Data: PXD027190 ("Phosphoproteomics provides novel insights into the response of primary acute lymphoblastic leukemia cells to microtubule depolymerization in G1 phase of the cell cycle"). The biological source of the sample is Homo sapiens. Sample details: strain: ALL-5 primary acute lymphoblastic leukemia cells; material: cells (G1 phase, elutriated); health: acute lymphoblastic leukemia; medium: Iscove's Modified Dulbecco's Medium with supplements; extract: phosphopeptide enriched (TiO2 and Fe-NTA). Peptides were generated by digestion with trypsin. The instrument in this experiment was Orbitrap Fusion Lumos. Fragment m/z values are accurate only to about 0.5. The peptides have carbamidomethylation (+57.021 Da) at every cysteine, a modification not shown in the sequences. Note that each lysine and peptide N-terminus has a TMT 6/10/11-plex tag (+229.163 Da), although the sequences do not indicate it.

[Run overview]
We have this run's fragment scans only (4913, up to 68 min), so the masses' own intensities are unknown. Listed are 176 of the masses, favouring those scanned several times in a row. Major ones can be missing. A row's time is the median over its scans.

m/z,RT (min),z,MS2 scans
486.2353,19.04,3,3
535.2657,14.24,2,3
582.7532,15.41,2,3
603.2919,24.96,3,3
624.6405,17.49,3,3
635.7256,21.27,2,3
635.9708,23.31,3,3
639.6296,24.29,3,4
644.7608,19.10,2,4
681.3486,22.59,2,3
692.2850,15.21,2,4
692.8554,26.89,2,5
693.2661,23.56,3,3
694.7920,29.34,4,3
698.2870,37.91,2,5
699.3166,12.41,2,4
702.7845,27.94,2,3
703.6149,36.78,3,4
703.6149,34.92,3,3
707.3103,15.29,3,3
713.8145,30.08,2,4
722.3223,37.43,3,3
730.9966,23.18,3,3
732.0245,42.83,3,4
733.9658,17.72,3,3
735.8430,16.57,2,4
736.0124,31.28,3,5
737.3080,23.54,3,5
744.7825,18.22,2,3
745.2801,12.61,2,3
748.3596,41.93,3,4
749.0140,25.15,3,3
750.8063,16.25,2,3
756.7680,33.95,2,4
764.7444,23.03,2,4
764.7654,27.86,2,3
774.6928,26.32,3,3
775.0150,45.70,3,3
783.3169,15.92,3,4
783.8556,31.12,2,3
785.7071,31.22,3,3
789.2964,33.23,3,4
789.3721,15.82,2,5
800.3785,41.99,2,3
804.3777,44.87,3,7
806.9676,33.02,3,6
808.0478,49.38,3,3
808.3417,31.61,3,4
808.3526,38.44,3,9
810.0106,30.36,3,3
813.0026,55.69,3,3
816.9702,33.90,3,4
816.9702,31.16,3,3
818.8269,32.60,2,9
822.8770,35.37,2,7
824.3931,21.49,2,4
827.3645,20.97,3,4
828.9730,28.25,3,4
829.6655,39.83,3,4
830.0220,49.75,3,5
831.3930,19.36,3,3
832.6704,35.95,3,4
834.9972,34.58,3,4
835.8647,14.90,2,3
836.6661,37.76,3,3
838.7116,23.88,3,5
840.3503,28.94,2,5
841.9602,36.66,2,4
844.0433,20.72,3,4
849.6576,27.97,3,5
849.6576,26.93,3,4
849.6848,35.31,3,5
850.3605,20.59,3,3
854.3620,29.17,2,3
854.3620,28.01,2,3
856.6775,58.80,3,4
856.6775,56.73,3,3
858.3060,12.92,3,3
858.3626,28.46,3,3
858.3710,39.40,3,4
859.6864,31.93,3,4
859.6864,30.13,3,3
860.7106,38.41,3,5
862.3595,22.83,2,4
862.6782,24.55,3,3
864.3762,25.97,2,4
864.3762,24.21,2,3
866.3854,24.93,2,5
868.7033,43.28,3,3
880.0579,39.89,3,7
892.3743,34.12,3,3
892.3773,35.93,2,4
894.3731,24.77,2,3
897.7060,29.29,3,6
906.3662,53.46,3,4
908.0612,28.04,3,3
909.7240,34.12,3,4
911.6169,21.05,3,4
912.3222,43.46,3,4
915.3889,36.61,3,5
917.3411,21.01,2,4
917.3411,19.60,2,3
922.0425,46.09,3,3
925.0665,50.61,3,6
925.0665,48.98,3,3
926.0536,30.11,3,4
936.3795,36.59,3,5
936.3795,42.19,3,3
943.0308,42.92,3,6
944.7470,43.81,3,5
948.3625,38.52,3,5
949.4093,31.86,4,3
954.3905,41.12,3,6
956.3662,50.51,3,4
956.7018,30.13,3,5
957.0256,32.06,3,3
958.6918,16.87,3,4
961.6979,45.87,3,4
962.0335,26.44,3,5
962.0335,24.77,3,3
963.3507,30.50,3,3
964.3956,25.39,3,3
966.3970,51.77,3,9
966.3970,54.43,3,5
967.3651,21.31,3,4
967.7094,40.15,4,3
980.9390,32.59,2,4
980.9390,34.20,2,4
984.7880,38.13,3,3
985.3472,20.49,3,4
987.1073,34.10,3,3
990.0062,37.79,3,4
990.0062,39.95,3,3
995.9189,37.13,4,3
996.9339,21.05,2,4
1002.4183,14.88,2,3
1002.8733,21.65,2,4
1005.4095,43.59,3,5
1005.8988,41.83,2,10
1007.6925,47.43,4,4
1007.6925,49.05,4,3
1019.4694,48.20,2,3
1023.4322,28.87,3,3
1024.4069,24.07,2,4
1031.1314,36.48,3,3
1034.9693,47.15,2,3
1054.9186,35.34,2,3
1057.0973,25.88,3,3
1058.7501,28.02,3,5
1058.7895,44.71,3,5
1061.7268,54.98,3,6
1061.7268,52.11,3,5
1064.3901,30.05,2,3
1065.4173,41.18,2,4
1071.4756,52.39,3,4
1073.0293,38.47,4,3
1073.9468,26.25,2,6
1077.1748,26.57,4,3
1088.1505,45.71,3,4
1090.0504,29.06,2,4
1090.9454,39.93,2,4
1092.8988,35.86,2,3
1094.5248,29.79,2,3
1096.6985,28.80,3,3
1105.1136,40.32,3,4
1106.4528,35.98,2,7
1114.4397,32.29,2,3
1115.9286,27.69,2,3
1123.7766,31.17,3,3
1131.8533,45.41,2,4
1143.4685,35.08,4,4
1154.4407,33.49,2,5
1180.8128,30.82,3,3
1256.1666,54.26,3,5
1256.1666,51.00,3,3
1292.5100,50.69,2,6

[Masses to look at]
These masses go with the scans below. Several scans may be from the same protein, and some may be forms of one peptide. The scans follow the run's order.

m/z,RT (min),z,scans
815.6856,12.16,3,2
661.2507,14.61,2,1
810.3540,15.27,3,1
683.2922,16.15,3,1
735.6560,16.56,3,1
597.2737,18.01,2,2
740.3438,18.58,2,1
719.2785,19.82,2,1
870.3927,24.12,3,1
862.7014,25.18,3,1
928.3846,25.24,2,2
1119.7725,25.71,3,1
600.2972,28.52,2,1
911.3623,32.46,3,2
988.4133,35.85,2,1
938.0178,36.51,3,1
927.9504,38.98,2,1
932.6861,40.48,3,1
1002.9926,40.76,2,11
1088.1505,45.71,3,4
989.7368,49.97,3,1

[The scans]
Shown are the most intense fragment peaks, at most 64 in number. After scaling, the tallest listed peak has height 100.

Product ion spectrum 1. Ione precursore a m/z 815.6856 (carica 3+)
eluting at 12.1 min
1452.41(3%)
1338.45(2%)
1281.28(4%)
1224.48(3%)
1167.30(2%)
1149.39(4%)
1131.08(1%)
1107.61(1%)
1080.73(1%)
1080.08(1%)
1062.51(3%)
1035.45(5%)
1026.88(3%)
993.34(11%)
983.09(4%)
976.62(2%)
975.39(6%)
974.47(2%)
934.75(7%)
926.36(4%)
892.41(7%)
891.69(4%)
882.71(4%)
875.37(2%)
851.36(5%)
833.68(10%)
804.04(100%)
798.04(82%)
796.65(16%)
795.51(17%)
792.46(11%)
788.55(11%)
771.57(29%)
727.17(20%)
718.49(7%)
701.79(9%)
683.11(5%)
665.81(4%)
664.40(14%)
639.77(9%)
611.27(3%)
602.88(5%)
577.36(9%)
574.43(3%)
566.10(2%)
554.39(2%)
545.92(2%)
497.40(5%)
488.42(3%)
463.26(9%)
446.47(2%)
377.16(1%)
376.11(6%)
Explained peaks:
ion	m/z
y1	376.11
y2	463.26
y8 2+	554.39
y3	577.36
y10 2+	611.27
y11 2+	639.77
y4	664.40
y6-NH3	875.37
y6	892.41
b17 2+	934.75
b7 or y7	993.34
y8	1107.61
b9-H2O	1149.39
b9	1167.30
b10	1224.48
b11	1281.28
b12	1338.45
b13	1452.41
Best candidate: M[+15.9949]S[+79.9663]GGSTM[+15.9949]SSGGGNTNNSNSK
ID confidence: low
Alternative assignments: M[+15.9949]SGGS[+79.9663]TM[+15.9949]SSGGGNTNNSNSK - very low; M[+15.9949]SGGSTM[+15.9949]S[+79.9663]SGGGNTNNSNSK - very low
Same sequence; the site is what is uncertain.
Source protein: LIM domain-binding protein 1 (LDB1, Q86U70)

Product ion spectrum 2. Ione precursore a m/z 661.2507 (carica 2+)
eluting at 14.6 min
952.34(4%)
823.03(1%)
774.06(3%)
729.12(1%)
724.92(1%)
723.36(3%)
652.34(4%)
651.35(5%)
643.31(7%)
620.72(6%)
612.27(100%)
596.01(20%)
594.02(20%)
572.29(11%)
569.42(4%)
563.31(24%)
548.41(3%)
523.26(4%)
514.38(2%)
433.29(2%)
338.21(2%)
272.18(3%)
Explained peaks: none made
Best candidate: no reliable match

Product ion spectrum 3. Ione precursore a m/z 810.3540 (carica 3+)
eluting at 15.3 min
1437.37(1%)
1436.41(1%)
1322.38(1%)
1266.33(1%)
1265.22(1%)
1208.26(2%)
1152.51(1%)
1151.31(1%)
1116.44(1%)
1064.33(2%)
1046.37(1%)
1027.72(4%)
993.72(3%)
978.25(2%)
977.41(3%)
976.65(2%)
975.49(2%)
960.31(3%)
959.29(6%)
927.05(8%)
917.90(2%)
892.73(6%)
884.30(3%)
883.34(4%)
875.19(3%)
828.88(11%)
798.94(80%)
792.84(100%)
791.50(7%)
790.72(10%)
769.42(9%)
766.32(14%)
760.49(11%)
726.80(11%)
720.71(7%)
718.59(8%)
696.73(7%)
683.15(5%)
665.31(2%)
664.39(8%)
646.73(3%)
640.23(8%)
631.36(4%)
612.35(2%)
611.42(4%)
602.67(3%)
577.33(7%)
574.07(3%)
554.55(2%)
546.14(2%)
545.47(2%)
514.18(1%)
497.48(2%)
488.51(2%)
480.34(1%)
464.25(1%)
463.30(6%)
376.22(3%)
Explained peaks:
ion	m/z
y1	376.22
y2	463.30
y3	577.33
y10 2+	611.42
y4	664.39
y4 13C	665.31
y13 2+	726.80
b14-H2O 2+ or y5-H2O	760.49
b14 2+	769.42
y14 2+	792.84
b16 2+	883.34
b17 2+	927.05
b7-H2O	959.29
b7-H2O 13C	960.31
b7	977.41
b7 13C	978.25
Best candidate: M[+15.9949]SGGS[+79.9663]TMSSGGGNTNNSNSK
ID confidence: low
Alternative assignments: M[+15.9949]S[+79.9663]GGSTMSSGGGNTNNSNSK - very low; M[+15.9949]SGGST[+79.9663]MSSGGGNTNNSNSK - very low; MSGGST[+79.9663]M[+15.9949]SSGGGNTNNSNSK - very low
Same sequence; the site is what is uncertain.
Source protein: LIM domain-binding protein 1 (LDB1, Q86U70)

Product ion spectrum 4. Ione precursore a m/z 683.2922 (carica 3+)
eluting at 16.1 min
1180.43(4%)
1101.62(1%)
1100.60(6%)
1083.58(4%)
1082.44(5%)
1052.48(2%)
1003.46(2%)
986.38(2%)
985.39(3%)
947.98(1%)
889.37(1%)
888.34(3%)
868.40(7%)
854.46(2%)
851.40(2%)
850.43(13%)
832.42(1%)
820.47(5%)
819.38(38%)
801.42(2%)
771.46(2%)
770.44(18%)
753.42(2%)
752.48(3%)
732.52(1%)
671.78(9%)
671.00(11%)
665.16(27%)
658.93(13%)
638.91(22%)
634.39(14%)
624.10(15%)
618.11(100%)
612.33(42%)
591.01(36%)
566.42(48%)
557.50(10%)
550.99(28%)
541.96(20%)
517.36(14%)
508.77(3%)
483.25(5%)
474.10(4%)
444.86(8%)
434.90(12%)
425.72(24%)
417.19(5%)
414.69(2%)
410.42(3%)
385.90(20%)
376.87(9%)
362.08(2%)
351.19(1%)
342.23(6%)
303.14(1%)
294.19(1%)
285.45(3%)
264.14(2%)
Explained peaks:
ion	m/z
b3-H3PO4 2+	285.45
b4-H3PO4 2+	342.23
b5-H3PO4 2+	385.90
y7 2+	410.42
y3	417.19
b5 2+	434.90
y8-H3PO4 2+	444.86
y10-H3PO4 2+ or y9 2+	541.96
b8-H3PO4 2+	566.42
y10 2+	591.01
y11 2+	634.39
b5-H3PO4	770.44
b5-H3PO4 13C	771.46
y7-H2O	801.42
y7	819.38
y7 13C	820.47
b5-H2O	850.43
b5	868.40
y9-H3PO4	985.39
y10-H3PO4	1082.44
y10	1180.43
Best candidate: RNS[+79.9663]NSPPS[+79.9663]PSSMNQR
ID confidence: low
Alternative assignments: RNSNS[+79.9663]PPS[+79.9663]PSSMNQR - very low; RNS[+79.9663]NS[+79.9663]PPSPSSMNQR - very low
Same sequence; the site is what is uncertain.
Source protein: Interferon regulatory factor 2-binding protein 2 (IRF2BP2, Q7Z5L9)

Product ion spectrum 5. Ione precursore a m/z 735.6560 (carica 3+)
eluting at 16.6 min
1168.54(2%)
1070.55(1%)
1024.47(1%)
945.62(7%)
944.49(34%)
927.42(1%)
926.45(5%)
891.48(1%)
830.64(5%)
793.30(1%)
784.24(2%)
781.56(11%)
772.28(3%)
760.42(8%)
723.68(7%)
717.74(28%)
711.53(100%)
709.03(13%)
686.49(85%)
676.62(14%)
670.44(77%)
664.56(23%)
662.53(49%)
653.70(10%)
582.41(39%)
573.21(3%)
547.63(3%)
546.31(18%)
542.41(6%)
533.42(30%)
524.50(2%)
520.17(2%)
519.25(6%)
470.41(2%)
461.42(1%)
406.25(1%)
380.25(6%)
Explained peaks:
ion	m/z
y4	406.25
b8 2+	519.25
b4	546.31
b10-H3PO4 2+	582.41
y13-H2O 2+	653.70
y14-H3PO4 2+ or y13 2+	662.53
b6-H3PO4	686.49
y14 2+	711.53
b12 2+	723.68
y8	760.42
b13 2+	772.28
y16-H3PO4 2+	781.56
y16 2+	830.64
y10-H2O	926.45
y10-H2O 13C	927.42
y10	944.49
y10 13C	945.62
y12-H3PO4	1070.55
y12	1168.54
Best candidate: GGSDGT[+79.9663]PRGS[+79.9663]PSPASVSSGR
ID confidence: medium
Alternative assignments: GGSDGT[+79.9663]PRGSPS[+79.9663]PASVSSGR - very low
Same sequence; the site is what is uncertain.
Source protein: Serine/threonine-protein kinase A-Raf (ARAF, P10398)

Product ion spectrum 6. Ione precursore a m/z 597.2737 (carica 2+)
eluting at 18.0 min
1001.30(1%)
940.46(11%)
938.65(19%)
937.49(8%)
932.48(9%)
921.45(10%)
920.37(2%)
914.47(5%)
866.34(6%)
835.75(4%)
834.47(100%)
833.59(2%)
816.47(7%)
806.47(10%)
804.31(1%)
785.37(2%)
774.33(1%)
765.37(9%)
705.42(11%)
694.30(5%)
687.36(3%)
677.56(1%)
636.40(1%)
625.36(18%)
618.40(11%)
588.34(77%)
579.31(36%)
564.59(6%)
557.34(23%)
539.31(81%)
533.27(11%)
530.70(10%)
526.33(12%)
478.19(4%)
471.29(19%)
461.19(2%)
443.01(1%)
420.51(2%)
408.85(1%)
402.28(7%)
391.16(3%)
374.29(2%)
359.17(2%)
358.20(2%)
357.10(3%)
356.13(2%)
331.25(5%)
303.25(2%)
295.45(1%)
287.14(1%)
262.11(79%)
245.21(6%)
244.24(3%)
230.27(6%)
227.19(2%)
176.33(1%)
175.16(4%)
Explained peaks:
ion	m/z
y1	175.16
y2-H2O	244.24
y2-NH3	245.21
y2	262.11
b1	331.25
y3	391.16
b2	402.28
y4-NH3	461.19
b3-H3PO4	471.29
y4	478.19
prec-H2O 2+	588.34
b4-H3PO4	618.40
y5	625.36
y6-H3PO4	694.30
b5-H3PO4	705.42
y7-H3PO4	765.37
b6-H3PO4	834.47
b6-H2O	914.47
b7-H3PO4	921.45
b6	932.48
Best candidate: TAS[+79.9663]FSESR
ID confidence: high
Source protein: ATP-citrate synthase (ACLY, P53396)

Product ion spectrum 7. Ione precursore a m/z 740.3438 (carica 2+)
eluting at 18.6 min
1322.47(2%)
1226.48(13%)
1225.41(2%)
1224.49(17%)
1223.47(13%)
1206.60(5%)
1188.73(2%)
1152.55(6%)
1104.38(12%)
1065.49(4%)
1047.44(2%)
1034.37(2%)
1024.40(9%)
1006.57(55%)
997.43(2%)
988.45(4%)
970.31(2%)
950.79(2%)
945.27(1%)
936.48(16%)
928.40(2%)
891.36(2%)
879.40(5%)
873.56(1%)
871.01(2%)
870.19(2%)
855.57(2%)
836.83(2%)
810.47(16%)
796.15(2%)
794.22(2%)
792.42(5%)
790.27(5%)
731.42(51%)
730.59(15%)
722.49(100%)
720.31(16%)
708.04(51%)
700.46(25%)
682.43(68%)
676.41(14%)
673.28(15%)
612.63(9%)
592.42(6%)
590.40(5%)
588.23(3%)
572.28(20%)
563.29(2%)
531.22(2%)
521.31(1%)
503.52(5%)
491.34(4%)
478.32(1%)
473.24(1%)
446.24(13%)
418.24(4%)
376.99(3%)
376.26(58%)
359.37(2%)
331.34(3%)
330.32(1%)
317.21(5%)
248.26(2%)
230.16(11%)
Explained peaks:
ion	m/z
b1	317.21
y4-H3PO4 2+	331.34
y1	376.26
a2	418.24
b2	446.24
y2	491.34
b4-H2O	572.28
b4	590.40
y3	592.42
prec-H2O 2+	731.42
b6-H3PO4	790.27
y5-H3PO4	792.42
y6-H3PO4	879.40
b7-H3PO4	891.36
y7-H3PO4	936.48
b8-H3PO4	1006.57
y8-H3PO4	1065.49
b8	1104.38
Best candidate: SEGSMS[+79.9663]TDK
ID confidence: low
Alternative assignments: SEGS[+79.9663]MSTDK - low
Same sequence; the site is what is uncertain.
Source protein: SAFB-like transcription modulator (SLTM, Q9NWH9)

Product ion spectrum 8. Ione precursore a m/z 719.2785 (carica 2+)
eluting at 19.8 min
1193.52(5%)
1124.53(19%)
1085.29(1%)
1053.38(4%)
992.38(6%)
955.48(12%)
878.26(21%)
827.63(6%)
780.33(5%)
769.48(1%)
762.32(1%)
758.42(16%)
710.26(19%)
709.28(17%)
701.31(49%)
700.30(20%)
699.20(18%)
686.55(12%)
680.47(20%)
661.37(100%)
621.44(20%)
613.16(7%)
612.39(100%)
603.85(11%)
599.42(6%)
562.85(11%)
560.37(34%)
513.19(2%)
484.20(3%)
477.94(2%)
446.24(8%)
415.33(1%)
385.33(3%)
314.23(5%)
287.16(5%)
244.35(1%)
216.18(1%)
Explained peaks:
ion	m/z
y2-H3PO4	216.18
y3-H3PO4	287.16
y2	314.23
y3	385.33
y4-H3PO4	415.33
b2	446.24
y4	513.19
b3	560.37
prec-H2O 2+	710.26
b5	758.42
y7-H3PO4	780.33
b6-H3PO4	827.63
y7	878.26
b7-H3PO4	955.48
y8	992.38
b7	1053.38
b8	1124.53
b9-H3PO4	1193.52
Best candidate: SENPTS[+79.9663]QAS[+79.9663]Q
ID confidence: fairly high
Alternative assignments: SENPT[+79.9663]SQAS[+79.9663]Q - very low
Same sequence; the site is what is uncertain.
Source protein: LIM domain-binding protein 1 (LDB1, Q86U70)

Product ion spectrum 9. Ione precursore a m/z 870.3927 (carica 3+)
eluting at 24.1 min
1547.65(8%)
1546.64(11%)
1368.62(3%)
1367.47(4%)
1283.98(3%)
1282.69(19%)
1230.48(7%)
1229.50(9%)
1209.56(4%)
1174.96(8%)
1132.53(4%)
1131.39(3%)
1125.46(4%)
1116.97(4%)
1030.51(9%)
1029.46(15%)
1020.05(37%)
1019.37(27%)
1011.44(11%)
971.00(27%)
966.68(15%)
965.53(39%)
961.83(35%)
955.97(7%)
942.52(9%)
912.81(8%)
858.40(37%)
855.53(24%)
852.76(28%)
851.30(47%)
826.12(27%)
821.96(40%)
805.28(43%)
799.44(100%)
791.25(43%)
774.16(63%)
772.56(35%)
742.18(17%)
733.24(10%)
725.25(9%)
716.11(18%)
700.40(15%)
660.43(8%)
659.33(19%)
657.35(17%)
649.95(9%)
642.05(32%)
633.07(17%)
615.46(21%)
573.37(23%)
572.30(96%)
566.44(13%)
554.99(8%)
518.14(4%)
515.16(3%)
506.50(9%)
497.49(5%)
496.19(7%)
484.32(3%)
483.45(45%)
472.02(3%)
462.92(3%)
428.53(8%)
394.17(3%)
Explained peaks:
ion	m/z
b5 2+	428.53
b6 2+	472.02
y10 2+	483.45
b2	496.19
y11-H3PO4 2+	518.14
y12-H3PO4 2+	566.44
y6	572.30
y6 13C	573.37
y12 2+	615.46
b10-H3PO4 2+	642.05
y13-H3PO4 2+	649.95
b3	659.33
b3 13C	660.43
y7	700.40
y14 2+ or y15-H3PO4 2+	742.18
b12-H3PO4 2+	774.16
y15 2+	791.25
b5	855.53
b6	942.52
y10	965.53
y10 13C	966.68
b7-H2O	1011.44
b16 2+ or b17-H3PO4 2+	1019.37
b7	1029.46
b7 13C	1030.51
y11	1132.53
y12	1229.50
y12 13C	1230.48
b10-H3PO4	1282.69
b12-H3PO4	1546.64
b12-H3PO4 13C	1547.65
Best candidate: EHYPVSSPSS[+79.9663]PS[+79.9663]PPAQPGGVSR
ID confidence: medium
Alternative assignments: EHYPVSSPS[+79.9663]SPS[+79.9663]PPAQPGGVSR - very low
Same sequence; the site is what is uncertain.
Source protein: Ankyrin repeat domain-containing protein 17 (ANKRD17, O75179)

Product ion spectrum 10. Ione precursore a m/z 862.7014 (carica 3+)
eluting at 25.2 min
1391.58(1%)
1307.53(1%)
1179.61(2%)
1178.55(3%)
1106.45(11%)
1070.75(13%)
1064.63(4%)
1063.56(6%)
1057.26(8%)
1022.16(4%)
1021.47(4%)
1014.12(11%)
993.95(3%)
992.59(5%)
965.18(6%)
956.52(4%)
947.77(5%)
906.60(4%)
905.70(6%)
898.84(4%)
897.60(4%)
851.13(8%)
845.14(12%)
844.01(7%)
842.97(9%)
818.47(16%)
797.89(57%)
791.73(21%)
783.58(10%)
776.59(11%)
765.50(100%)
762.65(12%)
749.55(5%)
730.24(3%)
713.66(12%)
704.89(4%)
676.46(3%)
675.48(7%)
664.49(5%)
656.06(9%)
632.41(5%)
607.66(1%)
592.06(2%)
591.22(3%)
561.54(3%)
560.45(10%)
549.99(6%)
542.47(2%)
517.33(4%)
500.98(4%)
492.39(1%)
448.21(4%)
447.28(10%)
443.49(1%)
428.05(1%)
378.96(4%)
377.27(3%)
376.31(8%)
Explained peaks:
ion	m/z
y1	376.31
y1 13C	377.27
b5-H3PO4 2+	378.96
y2	447.28
y2 13C	448.21
b7-H3PO4 2+	500.98
y3-H2O	542.47
b7 2+	549.99
y3	560.45
y3 13C	561.54
b8-H3PO4 2+	591.22
b9-H3PO4 2+	656.06
y4	675.48
y4 13C	676.46
b9 2+	704.89
b10-H3PO4 2+	713.66
b10 2+	762.65
y5	776.59
b11 2+	797.89
b14 2+	956.52
b15-H3PO4 2+	965.18
y7	992.59
b15 2+	1014.12
b16-H3PO4 2+	1021.47
b17-H3PO4 2+	1057.26
b16 2+	1070.75
y9	1178.55
y9 13C	1179.61
Best candidate: GRES[+79.9663]DEDT[+79.9663]EDASETDLAK
ID confidence: high
Source protein: Sin3 histone deacetylase corepressor complex component SDS3 (SUDS3, Q9H7L9)

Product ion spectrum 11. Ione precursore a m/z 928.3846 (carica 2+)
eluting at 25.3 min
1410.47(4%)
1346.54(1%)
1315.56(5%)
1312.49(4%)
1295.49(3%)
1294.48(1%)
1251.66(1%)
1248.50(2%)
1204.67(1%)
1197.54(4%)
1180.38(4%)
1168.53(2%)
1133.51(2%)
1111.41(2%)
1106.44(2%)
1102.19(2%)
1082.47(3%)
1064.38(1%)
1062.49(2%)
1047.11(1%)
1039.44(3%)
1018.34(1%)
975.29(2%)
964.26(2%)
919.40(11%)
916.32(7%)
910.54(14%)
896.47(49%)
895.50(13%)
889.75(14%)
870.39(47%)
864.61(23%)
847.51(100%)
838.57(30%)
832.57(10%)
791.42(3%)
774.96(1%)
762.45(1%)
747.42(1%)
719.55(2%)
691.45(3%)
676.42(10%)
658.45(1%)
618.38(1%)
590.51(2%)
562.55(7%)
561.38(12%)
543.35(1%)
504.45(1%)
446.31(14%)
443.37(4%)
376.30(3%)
Explained peaks:
ion	m/z
b3-H3PO4	443.37
y4	446.31
y5	561.38
b4-H3PO4	590.51
y6	676.42
b5-H3PO4	719.55
y7	791.42
prec-H2O 2+	919.40
y9	1039.44
b8-H3PO4	1082.47
y10	1168.53
b8	1180.38
b9-H3PO4	1197.54
b9	1295.49
b10-H3PO4	1312.49
y11	1315.56
b10	1410.47
Best candidate: GSS[+79.9663]FEM[+15.9949]TDDDSAIR
ID confidence: medium
Alternative assignments: GS[+79.9663]SFEM[+15.9949]TDDDSAIR - very low
Same sequence; the site is what is uncertain.
Source protein: ATP-dependent RNA helicase DHX30 (DHX30, Q7L2E3)

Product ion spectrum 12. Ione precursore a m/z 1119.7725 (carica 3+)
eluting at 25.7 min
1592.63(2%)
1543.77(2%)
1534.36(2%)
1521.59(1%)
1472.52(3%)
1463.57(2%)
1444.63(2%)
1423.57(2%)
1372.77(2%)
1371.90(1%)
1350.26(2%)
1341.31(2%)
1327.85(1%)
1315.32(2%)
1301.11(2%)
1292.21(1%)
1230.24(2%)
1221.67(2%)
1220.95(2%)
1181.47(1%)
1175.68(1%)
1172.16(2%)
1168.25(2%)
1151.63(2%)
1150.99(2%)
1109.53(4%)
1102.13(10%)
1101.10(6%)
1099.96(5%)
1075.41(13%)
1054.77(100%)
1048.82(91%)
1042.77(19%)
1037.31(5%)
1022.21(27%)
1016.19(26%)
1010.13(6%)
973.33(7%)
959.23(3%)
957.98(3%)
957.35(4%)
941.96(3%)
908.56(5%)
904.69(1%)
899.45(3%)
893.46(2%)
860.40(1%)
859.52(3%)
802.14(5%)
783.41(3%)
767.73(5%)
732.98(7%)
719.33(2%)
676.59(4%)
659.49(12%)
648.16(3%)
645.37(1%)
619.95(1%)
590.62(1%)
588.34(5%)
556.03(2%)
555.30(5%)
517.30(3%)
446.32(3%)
Explained peaks:
ion	m/z
b9 2+	555.30
b4	588.34
y6	645.37
b5	659.49
b13 2+	676.59
b14 2+	732.98
b15-H3PO4 2+	767.73
b7	893.46
y8	899.45
b17-H3PO4 2+	908.56
b17 2+	957.35
b18 2+	1022.21
b19-H3PO4 2+	1037.31
b20-H3PO4 2+	1102.13
b9	1109.53
b20 2+	1150.99
b22 2+	1230.24
y13	1444.63
Best candidate: SEAAAPHTDAGGGLS[+79.9663]S[+79.9663]DEEEGTS[+79.9663]SQAEAAR
ID confidence: low
Alternative assignments: SEAAAPHTDAGGGLS[+79.9663]S[+79.9663]DEEEGTSS[+79.9663]QAEAAR - very low; SEAAAPHTDAGGGLS[+79.9663]S[+79.9663]DEEEGT[+79.9663]SSQAEAAR - very low
Same sequence; the site is what is uncertain.
Source protein: DNA repair protein complementing XP-C cells (XPC, Q01831)

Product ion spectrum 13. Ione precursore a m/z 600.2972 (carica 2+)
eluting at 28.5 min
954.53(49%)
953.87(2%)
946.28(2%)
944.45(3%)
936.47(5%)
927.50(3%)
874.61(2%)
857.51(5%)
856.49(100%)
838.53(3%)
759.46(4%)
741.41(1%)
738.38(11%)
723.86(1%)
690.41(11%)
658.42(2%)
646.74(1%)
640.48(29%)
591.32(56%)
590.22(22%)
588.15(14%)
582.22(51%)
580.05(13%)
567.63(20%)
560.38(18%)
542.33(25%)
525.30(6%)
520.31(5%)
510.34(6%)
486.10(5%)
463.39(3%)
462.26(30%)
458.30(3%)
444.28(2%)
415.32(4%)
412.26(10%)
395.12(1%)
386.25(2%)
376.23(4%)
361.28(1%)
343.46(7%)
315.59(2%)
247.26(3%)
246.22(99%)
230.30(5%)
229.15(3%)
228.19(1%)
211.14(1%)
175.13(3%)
Explained peaks:
ion	m/z
y1	175.13
y2-H2O	228.19
y2-NH3	229.15
y2	246.22
b1	343.46
y3	361.28
b2-H3PO4	412.26
y4-H2O	444.28
y4	462.26
y4 13C	463.39
b2	510.34
b3-H3PO4	525.30
y5-NH3	560.38
prec-H2O 2+	591.32
b4-H3PO4	640.48
y6	690.41
b4	738.38
b5-H3PO4	741.41
y7-H3PO4	759.46
b6-H3PO4	856.49
b7-H3PO4	927.50
b6-H2O	936.47
b6	954.53
Best candidate: LS[+79.9663]LDTDAR
ID confidence: high
Source protein: SAFB-like transcription modulator (SLTM, Q9NWH9)

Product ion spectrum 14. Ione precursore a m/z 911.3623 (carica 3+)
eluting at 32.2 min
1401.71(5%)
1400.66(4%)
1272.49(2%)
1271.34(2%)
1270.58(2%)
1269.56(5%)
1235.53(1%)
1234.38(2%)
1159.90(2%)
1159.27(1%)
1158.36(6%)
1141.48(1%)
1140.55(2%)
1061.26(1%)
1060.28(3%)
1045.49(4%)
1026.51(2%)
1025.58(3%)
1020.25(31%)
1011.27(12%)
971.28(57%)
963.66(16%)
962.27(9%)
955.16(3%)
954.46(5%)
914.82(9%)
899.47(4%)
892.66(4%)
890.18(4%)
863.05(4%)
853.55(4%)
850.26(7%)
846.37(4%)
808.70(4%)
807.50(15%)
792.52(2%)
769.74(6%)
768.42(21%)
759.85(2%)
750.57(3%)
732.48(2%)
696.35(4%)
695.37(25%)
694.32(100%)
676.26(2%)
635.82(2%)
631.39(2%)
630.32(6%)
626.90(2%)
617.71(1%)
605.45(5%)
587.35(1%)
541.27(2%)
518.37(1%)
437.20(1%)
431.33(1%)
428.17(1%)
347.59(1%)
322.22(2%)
Explained peaks:
ion	m/z
y2	322.22
b2	431.33
y3	437.20
b4	605.45
y5	694.32
y5 13C	695.37
y12 2+	732.48
b5	768.42
y6	807.50
y6 13C	808.70
a6	853.55
b16-H3PO4 2+	914.82
b16-H2O 2+	954.46
b16 2+	963.66
b17-H3PO4 2+	971.28
b17-H2O 2+	1011.27
b17 2+	1020.25
b8	1025.58
b8 13C	1026.51
b9	1140.55
b9 13C	1141.48
b10	1269.56
b10 13C	1270.58
b11	1400.66
b11 13C	1401.71
Best candidate: SNSSYLGSDEMGS[+79.9663]GDELPCDM[+15.9949]R
ID confidence: high
Source protein: Phosphatidylinositol 3,4,5-trisphosphate-dependent Rac exchanger 1 protein (PREX1, Q8TCU6)

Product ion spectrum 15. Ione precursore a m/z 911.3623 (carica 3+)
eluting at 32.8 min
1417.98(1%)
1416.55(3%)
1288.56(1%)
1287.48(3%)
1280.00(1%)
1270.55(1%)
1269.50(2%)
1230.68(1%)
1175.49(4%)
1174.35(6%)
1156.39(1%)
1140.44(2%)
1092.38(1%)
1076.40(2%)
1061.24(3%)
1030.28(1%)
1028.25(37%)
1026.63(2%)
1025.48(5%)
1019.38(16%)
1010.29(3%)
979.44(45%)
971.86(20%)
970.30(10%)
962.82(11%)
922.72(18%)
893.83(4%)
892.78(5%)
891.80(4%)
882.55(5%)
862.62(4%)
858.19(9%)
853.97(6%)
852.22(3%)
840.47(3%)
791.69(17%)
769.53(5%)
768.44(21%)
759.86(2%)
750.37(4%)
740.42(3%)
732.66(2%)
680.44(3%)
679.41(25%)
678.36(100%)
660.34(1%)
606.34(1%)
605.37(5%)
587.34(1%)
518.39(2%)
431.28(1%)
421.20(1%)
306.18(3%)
Same precursor as scan 14. A modification may sit on another residue here, which would move the fragments between the two sites. Shared peaks include scan 14's b2, b4, b5, b8 and b10.
Explained peaks:
ion	m/z
y2	306.18
y3	421.20
b2	431.28
b3	518.39
b4	605.37
b4 13C	606.34
y5	678.36
y5 13C	679.41
a5	740.42
b5-H2O	750.37
b5	768.44
b5 13C	769.53
b14-H2O 2+	840.47
b15-H3PO4 2+	858.19
b16-H3PO4 2+	922.72
b16-H2O 2+ or b16-NH3 2+	962.82
b16 2+	971.86
b17-H2O 2+ or b17-NH3 2+	1019.38
b8	1025.48
b8 13C	1026.63
b17 2+	1028.25
b18 2+	1076.40
b10	1269.50
b10 13C	1270.55
b11	1416.55
Best candidate: SNSSYLGSDEM[+15.9949]GS[+79.9663]GDELPCDMR
ID confidence: high
Source protein: Phosphatidylinositol 3,4,5-trisphosphate-dependent Rac exchanger 1 protein (PREX1, Q8TCU6)

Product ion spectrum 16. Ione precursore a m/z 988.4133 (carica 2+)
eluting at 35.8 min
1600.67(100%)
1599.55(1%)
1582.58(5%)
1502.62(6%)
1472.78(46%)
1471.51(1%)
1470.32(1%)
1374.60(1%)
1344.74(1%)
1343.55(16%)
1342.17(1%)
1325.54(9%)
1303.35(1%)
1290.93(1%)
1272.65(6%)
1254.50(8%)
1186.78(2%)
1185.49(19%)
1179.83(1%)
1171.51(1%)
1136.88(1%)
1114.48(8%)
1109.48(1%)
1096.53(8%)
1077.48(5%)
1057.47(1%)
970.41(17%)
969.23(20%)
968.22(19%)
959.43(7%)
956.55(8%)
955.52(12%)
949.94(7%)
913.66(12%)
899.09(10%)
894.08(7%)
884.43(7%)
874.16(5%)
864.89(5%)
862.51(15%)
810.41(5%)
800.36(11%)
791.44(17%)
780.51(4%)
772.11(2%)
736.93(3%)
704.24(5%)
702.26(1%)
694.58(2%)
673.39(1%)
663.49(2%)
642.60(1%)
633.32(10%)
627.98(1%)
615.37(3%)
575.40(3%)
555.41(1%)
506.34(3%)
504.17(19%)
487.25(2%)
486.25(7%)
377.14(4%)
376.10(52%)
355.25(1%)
Explained peaks:
ion	m/z
y3	376.10
y4-H2O	486.25
y4	504.17
b2	506.34
b3-H3PO4	575.40
y5-H2O	615.37
y5	633.32
y6	704.24
y7	791.44
y8	862.51
b5	899.09
b6-H2O	968.22
y10	1077.48
b7-H2O	1096.53
b7	1114.48
b8	1185.49
b9-H2O	1254.50
b9	1272.65
b10-H2O	1325.54
b10	1343.55
b10 13C	1344.74
b11-H3PO4	1374.60
b11	1472.78
b12-H3PO4	1502.62
b12	1600.67
Best candidate: FES[+79.9663]PESQASAEQPEM
ID confidence: high
Source protein: Vacuolar protein sorting-associated protein 26A (VPS26A, O75436)

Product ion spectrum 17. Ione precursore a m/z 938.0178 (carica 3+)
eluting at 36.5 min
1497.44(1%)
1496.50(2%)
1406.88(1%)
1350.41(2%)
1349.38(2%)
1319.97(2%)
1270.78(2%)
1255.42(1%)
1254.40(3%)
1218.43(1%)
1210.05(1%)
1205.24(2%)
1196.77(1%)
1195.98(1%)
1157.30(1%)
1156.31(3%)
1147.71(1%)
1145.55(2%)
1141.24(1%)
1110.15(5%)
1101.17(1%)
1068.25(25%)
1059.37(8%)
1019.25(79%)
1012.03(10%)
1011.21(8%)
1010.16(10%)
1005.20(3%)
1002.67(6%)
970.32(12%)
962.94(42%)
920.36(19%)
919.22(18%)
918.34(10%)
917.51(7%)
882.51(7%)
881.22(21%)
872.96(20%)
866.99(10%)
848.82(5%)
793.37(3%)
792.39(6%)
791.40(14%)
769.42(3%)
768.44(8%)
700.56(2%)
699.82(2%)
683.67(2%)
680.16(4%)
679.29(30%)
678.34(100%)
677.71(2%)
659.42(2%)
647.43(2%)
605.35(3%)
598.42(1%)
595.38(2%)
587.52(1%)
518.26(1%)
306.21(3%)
Relative to scan 15, this peptide measures about 79.97 Da heavier. Shared peaks include scan 15's b4, b5, y2 and y5. Shifted by that mass, divided by the ion's charge: scan 15's b11 to 1496.50, b17 2+ to 1068.25.
Explained peaks:
ion	m/z
y2	306.21
b4	605.35
y5	678.34
y5 13C	679.29
b5	768.44
b5 13C	769.42
y6	791.40
y6 13C	792.39
y16-H3PO4 2+	917.51
y7	920.36
b17-H3PO4 2+	1019.25
b17 2+	1068.25
b20-H3PO4 2+	1205.24
b21-H3PO4 2+	1270.78
b11	1496.50
b11 13C	1497.44
Best candidate: SNSSYLGS[+79.9663]DEM[+15.9949]GS[+79.9663]GDELPCDMR
ID confidence: fairly high
Source protein: Phosphatidylinositol 3,4,5-trisphosphate-dependent Rac exchanger 1 protein (PREX1, Q8TCU6)

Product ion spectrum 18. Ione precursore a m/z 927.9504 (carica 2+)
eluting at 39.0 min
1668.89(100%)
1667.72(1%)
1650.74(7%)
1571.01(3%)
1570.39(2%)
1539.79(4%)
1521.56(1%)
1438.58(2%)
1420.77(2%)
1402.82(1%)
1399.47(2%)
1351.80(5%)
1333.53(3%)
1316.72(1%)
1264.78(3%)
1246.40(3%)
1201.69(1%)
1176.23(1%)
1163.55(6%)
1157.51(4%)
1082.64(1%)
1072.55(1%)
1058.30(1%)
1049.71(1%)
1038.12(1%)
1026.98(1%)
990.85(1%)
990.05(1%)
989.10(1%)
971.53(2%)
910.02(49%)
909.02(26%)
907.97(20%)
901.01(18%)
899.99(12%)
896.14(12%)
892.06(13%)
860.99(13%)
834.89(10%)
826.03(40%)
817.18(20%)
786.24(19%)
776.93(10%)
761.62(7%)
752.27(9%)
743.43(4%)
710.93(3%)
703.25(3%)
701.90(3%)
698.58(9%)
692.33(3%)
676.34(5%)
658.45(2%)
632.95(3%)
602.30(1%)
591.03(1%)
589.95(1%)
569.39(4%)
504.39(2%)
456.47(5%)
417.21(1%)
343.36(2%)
Explained peaks:
ion	m/z
b1	343.36
b2	456.47
y5	504.39
b3	569.39
y7	692.33
b4	698.58
y11	1157.51
b8	1163.55
b9	1264.78
b10	1351.80
b11-H2O	1420.77
b12	1539.79
b13-H3PO4	1571.01
b13-H2O	1650.74
b13	1668.89
Best candidate: LIIES[+79.9663]PSNTSSTEPA
ID confidence: fairly high
Alternative assignments: LIIESPS[+79.9663]NTSSTEPA - very low
Same sequence; the site is what is uncertain.
Source protein: Coilin (COIL, P38432)

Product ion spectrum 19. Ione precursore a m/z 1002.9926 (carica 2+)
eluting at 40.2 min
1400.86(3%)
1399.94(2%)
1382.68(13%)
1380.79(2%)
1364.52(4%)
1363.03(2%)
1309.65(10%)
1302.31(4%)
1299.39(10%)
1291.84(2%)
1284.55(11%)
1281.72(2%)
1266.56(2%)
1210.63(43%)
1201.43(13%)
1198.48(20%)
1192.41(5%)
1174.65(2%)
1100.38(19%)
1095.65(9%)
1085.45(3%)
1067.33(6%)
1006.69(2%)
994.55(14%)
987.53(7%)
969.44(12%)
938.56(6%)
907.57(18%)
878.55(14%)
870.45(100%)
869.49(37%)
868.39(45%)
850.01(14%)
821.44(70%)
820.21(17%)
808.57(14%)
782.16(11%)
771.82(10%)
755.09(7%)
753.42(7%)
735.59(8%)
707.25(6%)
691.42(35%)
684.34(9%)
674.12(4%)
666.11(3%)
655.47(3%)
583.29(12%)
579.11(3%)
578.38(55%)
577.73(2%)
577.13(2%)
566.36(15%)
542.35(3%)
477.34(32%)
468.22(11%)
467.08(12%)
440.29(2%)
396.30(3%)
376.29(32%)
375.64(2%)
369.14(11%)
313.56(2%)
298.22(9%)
Explained peaks: none made
Best candidate: unassigned

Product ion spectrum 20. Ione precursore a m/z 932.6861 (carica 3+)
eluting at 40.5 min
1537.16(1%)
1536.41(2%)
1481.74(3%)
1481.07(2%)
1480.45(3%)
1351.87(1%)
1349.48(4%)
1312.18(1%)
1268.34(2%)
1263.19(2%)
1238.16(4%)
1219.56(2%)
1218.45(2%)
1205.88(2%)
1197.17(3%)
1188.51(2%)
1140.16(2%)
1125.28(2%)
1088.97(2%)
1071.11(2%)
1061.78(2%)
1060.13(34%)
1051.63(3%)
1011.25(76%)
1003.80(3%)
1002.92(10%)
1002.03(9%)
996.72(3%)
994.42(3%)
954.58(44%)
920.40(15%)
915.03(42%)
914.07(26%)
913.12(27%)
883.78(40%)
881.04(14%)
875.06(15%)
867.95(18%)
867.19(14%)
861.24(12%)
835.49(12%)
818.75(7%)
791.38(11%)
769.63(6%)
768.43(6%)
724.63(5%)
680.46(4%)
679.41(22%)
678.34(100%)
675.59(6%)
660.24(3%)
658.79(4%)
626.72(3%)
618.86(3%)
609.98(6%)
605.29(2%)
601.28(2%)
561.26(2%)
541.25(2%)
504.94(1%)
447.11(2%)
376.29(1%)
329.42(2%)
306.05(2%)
Compared with scan 17, this peptide measures about 16.00 Da lighter. The peaks in common include scan 17's b4, b5, y5, y6 and y7. Shifted by that mass, divided by the ion's charge: that scan's b17 2+ to 1060.13.
Explained peaks:
ion	m/z
b4	605.29
y11-H3PO4 2+	609.98
y11 2+	658.79
y5-H2O	660.24
y5	678.34
y5 13C	679.41
b5	768.43
y6	791.38
y15-H3PO4 2+	881.04
y7	920.40
b16-H3PO4 2+	954.58
b16-H2O 2+	994.42
b17-H3PO4 2+	1011.25
b17 2+	1060.13
b19 2+	1188.51
b20-H3PO4 2+	1197.17
y11-H3PO4	1218.45
y11-H3PO4 13C	1219.56
Best candidate: SNSSYLGS[+79.9663]DEMGS[+79.9663]GDELPCDMR
ID confidence: fairly high
Alternative assignments: SNSSY[+79.9663]LGSDEMGS[+79.9663]GDELPCDMR - very low
Same sequence; the site is what is uncertain.
Source protein: Phosphatidylinositol 3,4,5-trisphosphate-dependent Rac exchanger 1 protein (PREX1, Q8TCU6)

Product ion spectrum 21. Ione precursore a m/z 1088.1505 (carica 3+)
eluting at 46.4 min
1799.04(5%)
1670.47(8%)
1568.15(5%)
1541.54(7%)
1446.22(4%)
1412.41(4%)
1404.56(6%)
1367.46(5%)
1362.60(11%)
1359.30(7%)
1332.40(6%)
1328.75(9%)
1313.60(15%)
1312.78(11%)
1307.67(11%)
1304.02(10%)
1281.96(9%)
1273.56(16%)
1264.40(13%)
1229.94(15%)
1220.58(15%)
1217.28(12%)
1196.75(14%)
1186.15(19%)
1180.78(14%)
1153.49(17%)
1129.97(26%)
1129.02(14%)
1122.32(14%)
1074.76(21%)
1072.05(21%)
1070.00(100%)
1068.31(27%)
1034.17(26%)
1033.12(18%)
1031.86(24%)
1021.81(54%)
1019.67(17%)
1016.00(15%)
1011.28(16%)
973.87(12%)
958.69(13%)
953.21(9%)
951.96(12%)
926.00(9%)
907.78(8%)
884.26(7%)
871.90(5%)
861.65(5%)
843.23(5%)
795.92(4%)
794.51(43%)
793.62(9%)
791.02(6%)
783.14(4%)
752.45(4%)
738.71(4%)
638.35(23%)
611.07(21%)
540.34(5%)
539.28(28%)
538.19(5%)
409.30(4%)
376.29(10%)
Explained peaks:
ion	m/z
y1	376.29
y2	539.28
y2 13C	540.34
y9 2+	611.07
y3	638.35
y5	794.51
y13 2+	861.65
y14 2+	926.00
b15 2+	1021.81
b16 2+	1070.00
b19-H3PO4 2+	1186.15
y9	1220.58
b21-H3PO4 2+	1264.40
b21-H2O 2+	1304.02
b22 2+	1362.60
b10	1412.41
y22 2+	1446.22
b11	1541.54
b12	1670.47
Best candidate: AAYGDLS[+79.9663]S[+79.9663]EEEEENEPESLGVVYK
ID confidence: low
Alternative assignments: AAY[+79.9663]GDLS[+79.9663]SEEEEENEPESLGVVYK - very low; AAY[+79.9663]GDLSS[+79.9663]EEEEENEPESLGVVYK - very low
Same sequence; the site is what is uncertain.
Source protein: E3 ubiquitin-protein ligase RNF113A (RNF113A, O15541)

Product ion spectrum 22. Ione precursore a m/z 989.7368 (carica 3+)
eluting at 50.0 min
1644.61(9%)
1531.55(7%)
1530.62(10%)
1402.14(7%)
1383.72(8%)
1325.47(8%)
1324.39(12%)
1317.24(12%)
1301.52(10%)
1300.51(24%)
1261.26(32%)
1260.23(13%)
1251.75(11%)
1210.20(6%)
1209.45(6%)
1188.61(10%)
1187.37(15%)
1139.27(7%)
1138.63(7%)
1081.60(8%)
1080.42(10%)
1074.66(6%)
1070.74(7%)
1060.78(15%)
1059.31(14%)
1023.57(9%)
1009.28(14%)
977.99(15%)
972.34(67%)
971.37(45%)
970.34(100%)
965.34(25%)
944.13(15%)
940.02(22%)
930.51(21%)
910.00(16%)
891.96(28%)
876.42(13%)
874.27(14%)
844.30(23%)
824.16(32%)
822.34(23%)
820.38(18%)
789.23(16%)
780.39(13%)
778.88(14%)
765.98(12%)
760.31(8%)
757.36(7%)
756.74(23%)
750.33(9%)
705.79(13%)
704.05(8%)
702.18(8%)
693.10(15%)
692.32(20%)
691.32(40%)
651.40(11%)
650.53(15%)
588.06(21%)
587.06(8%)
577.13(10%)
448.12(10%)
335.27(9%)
Explained peaks:
ion	m/z
y2	335.27
y3	448.12
y4	577.13
y5	691.32
y5 13C	692.32
b11 2+	765.98
y6	820.38
b12 2+	822.34
b15 2+	1009.28
b7	1059.31
b16 2+	1074.66
y8	1080.42
y8 13C	1081.60
b17 2+	1139.27
b8	1187.37
y9	1209.45
b9	1300.51
b9 13C	1301.52
b20 2+ or y21-H2O 2+	1317.24
y10	1324.39
y10 13C	1325.47
b11	1530.62
b11 13C	1531.55
Best candidate: SSS[+79.9663]DDEEQLTELDEEMENEICR
ID confidence: low
Alternative assignments: SS[+79.9663]SDDEEQLTELDEEMENEICR - low; S[+79.9663]SSDDEEQLTELDEEMENEICR - very low
Same sequence; the site is what is uncertain.
Source protein: Protein SAAL1 (SAAL1, Q96ER3)

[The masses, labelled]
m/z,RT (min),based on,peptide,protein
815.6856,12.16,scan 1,M[+15.9949]S[+79.9663]GGSTM[+15.9949]SSGGGNTNNSNSK (site uncertain),LDB1
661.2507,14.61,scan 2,unlabelled,-
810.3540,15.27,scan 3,M[+15.9949]SGGS[+79.9663]TMSSGGGNTNNSNSK (site uncertain),LDB1
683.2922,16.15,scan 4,RNS[+79.9663]NSPPS[+79.9663]PSSMNQR (site uncertain),IRF2BP2
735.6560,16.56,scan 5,GGSDGT[+79.9663]PRGS[+79.9663]PSPASVSSGR (site uncertain),ARAF
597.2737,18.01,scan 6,TAS[+79.9663]FSESR,ACLY
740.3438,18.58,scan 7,SEGSMS[+79.9663]TDK (site uncertain),SLTM
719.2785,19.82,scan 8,SENPTS[+79.9663]QAS[+79.9663]Q (site uncertain),LDB1
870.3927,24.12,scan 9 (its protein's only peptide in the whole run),EHYPVSSPSS[+79.9663]PS[+79.9663]PPAQPGGVSR (site uncertain),ANKRD17 (rests on one peptide)
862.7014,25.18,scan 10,GRES[+79.9663]DEDT[+79.9663]EDASETDLAK,SUDS3
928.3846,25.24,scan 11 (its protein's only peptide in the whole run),GSS[+79.9663]FEM[+15.9949]TDDDSAIR (site uncertain),DHX30 (rests on one peptide)
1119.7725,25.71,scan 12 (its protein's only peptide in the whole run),SEAAAPHTDAGGGLS[+79.9663]S[+79.9663]DEEEGTS[+79.9663]SQAEAAR (site uncertain),XPC (rests on one peptide)
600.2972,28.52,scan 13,LS[+79.9663]LDTDAR,SLTM
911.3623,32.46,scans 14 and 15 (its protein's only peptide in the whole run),SNSSYLGSDEMGS[+79.9663]GDELPCDM[+15.9949]R,PREX1 (rests on one peptide)
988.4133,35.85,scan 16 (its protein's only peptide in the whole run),FES[+79.9663]PESQASAEQPEM,VPS26A (rests on one peptide)
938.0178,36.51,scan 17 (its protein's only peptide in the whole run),SNSSYLGS[+79.9663]DEM[+15.9949]GS[+79.9663]GDELPCDMR,PREX1 (rests on one peptide)
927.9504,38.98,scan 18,LIIES[+79.9663]PSNTSSTEPA (site uncertain),COIL
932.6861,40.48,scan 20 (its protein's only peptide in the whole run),SNSSYLGS[+79.9663]DEMGS[+79.9663]GDELPCDMR (site uncertain),PREX1 (rests on one peptide)
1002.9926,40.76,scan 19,unlabelled,-
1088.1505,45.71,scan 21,AAYGDLS[+79.9663]S[+79.9663]EEEEENEPESLGVVYK (site uncertain),RNF113A
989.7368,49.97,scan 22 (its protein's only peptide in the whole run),SSS[+79.9663]DDEEQLTELDEEMENEICR (site uncertain),SAAL1 (rests on one peptide)

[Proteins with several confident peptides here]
- Scans 1, 3 and 8: 2 peptides of LIM domain-binding protein 1 (LDB1, Q86U70). These scans cover residues 301-320 and 402-411 of its 411 residues.
- Scans 7 and 13: 2 peptides of SAFB-like transcription modulator (SLTM, Q9NWH9). These scans cover residues 747-754 and 885-893 of its 1034 residues.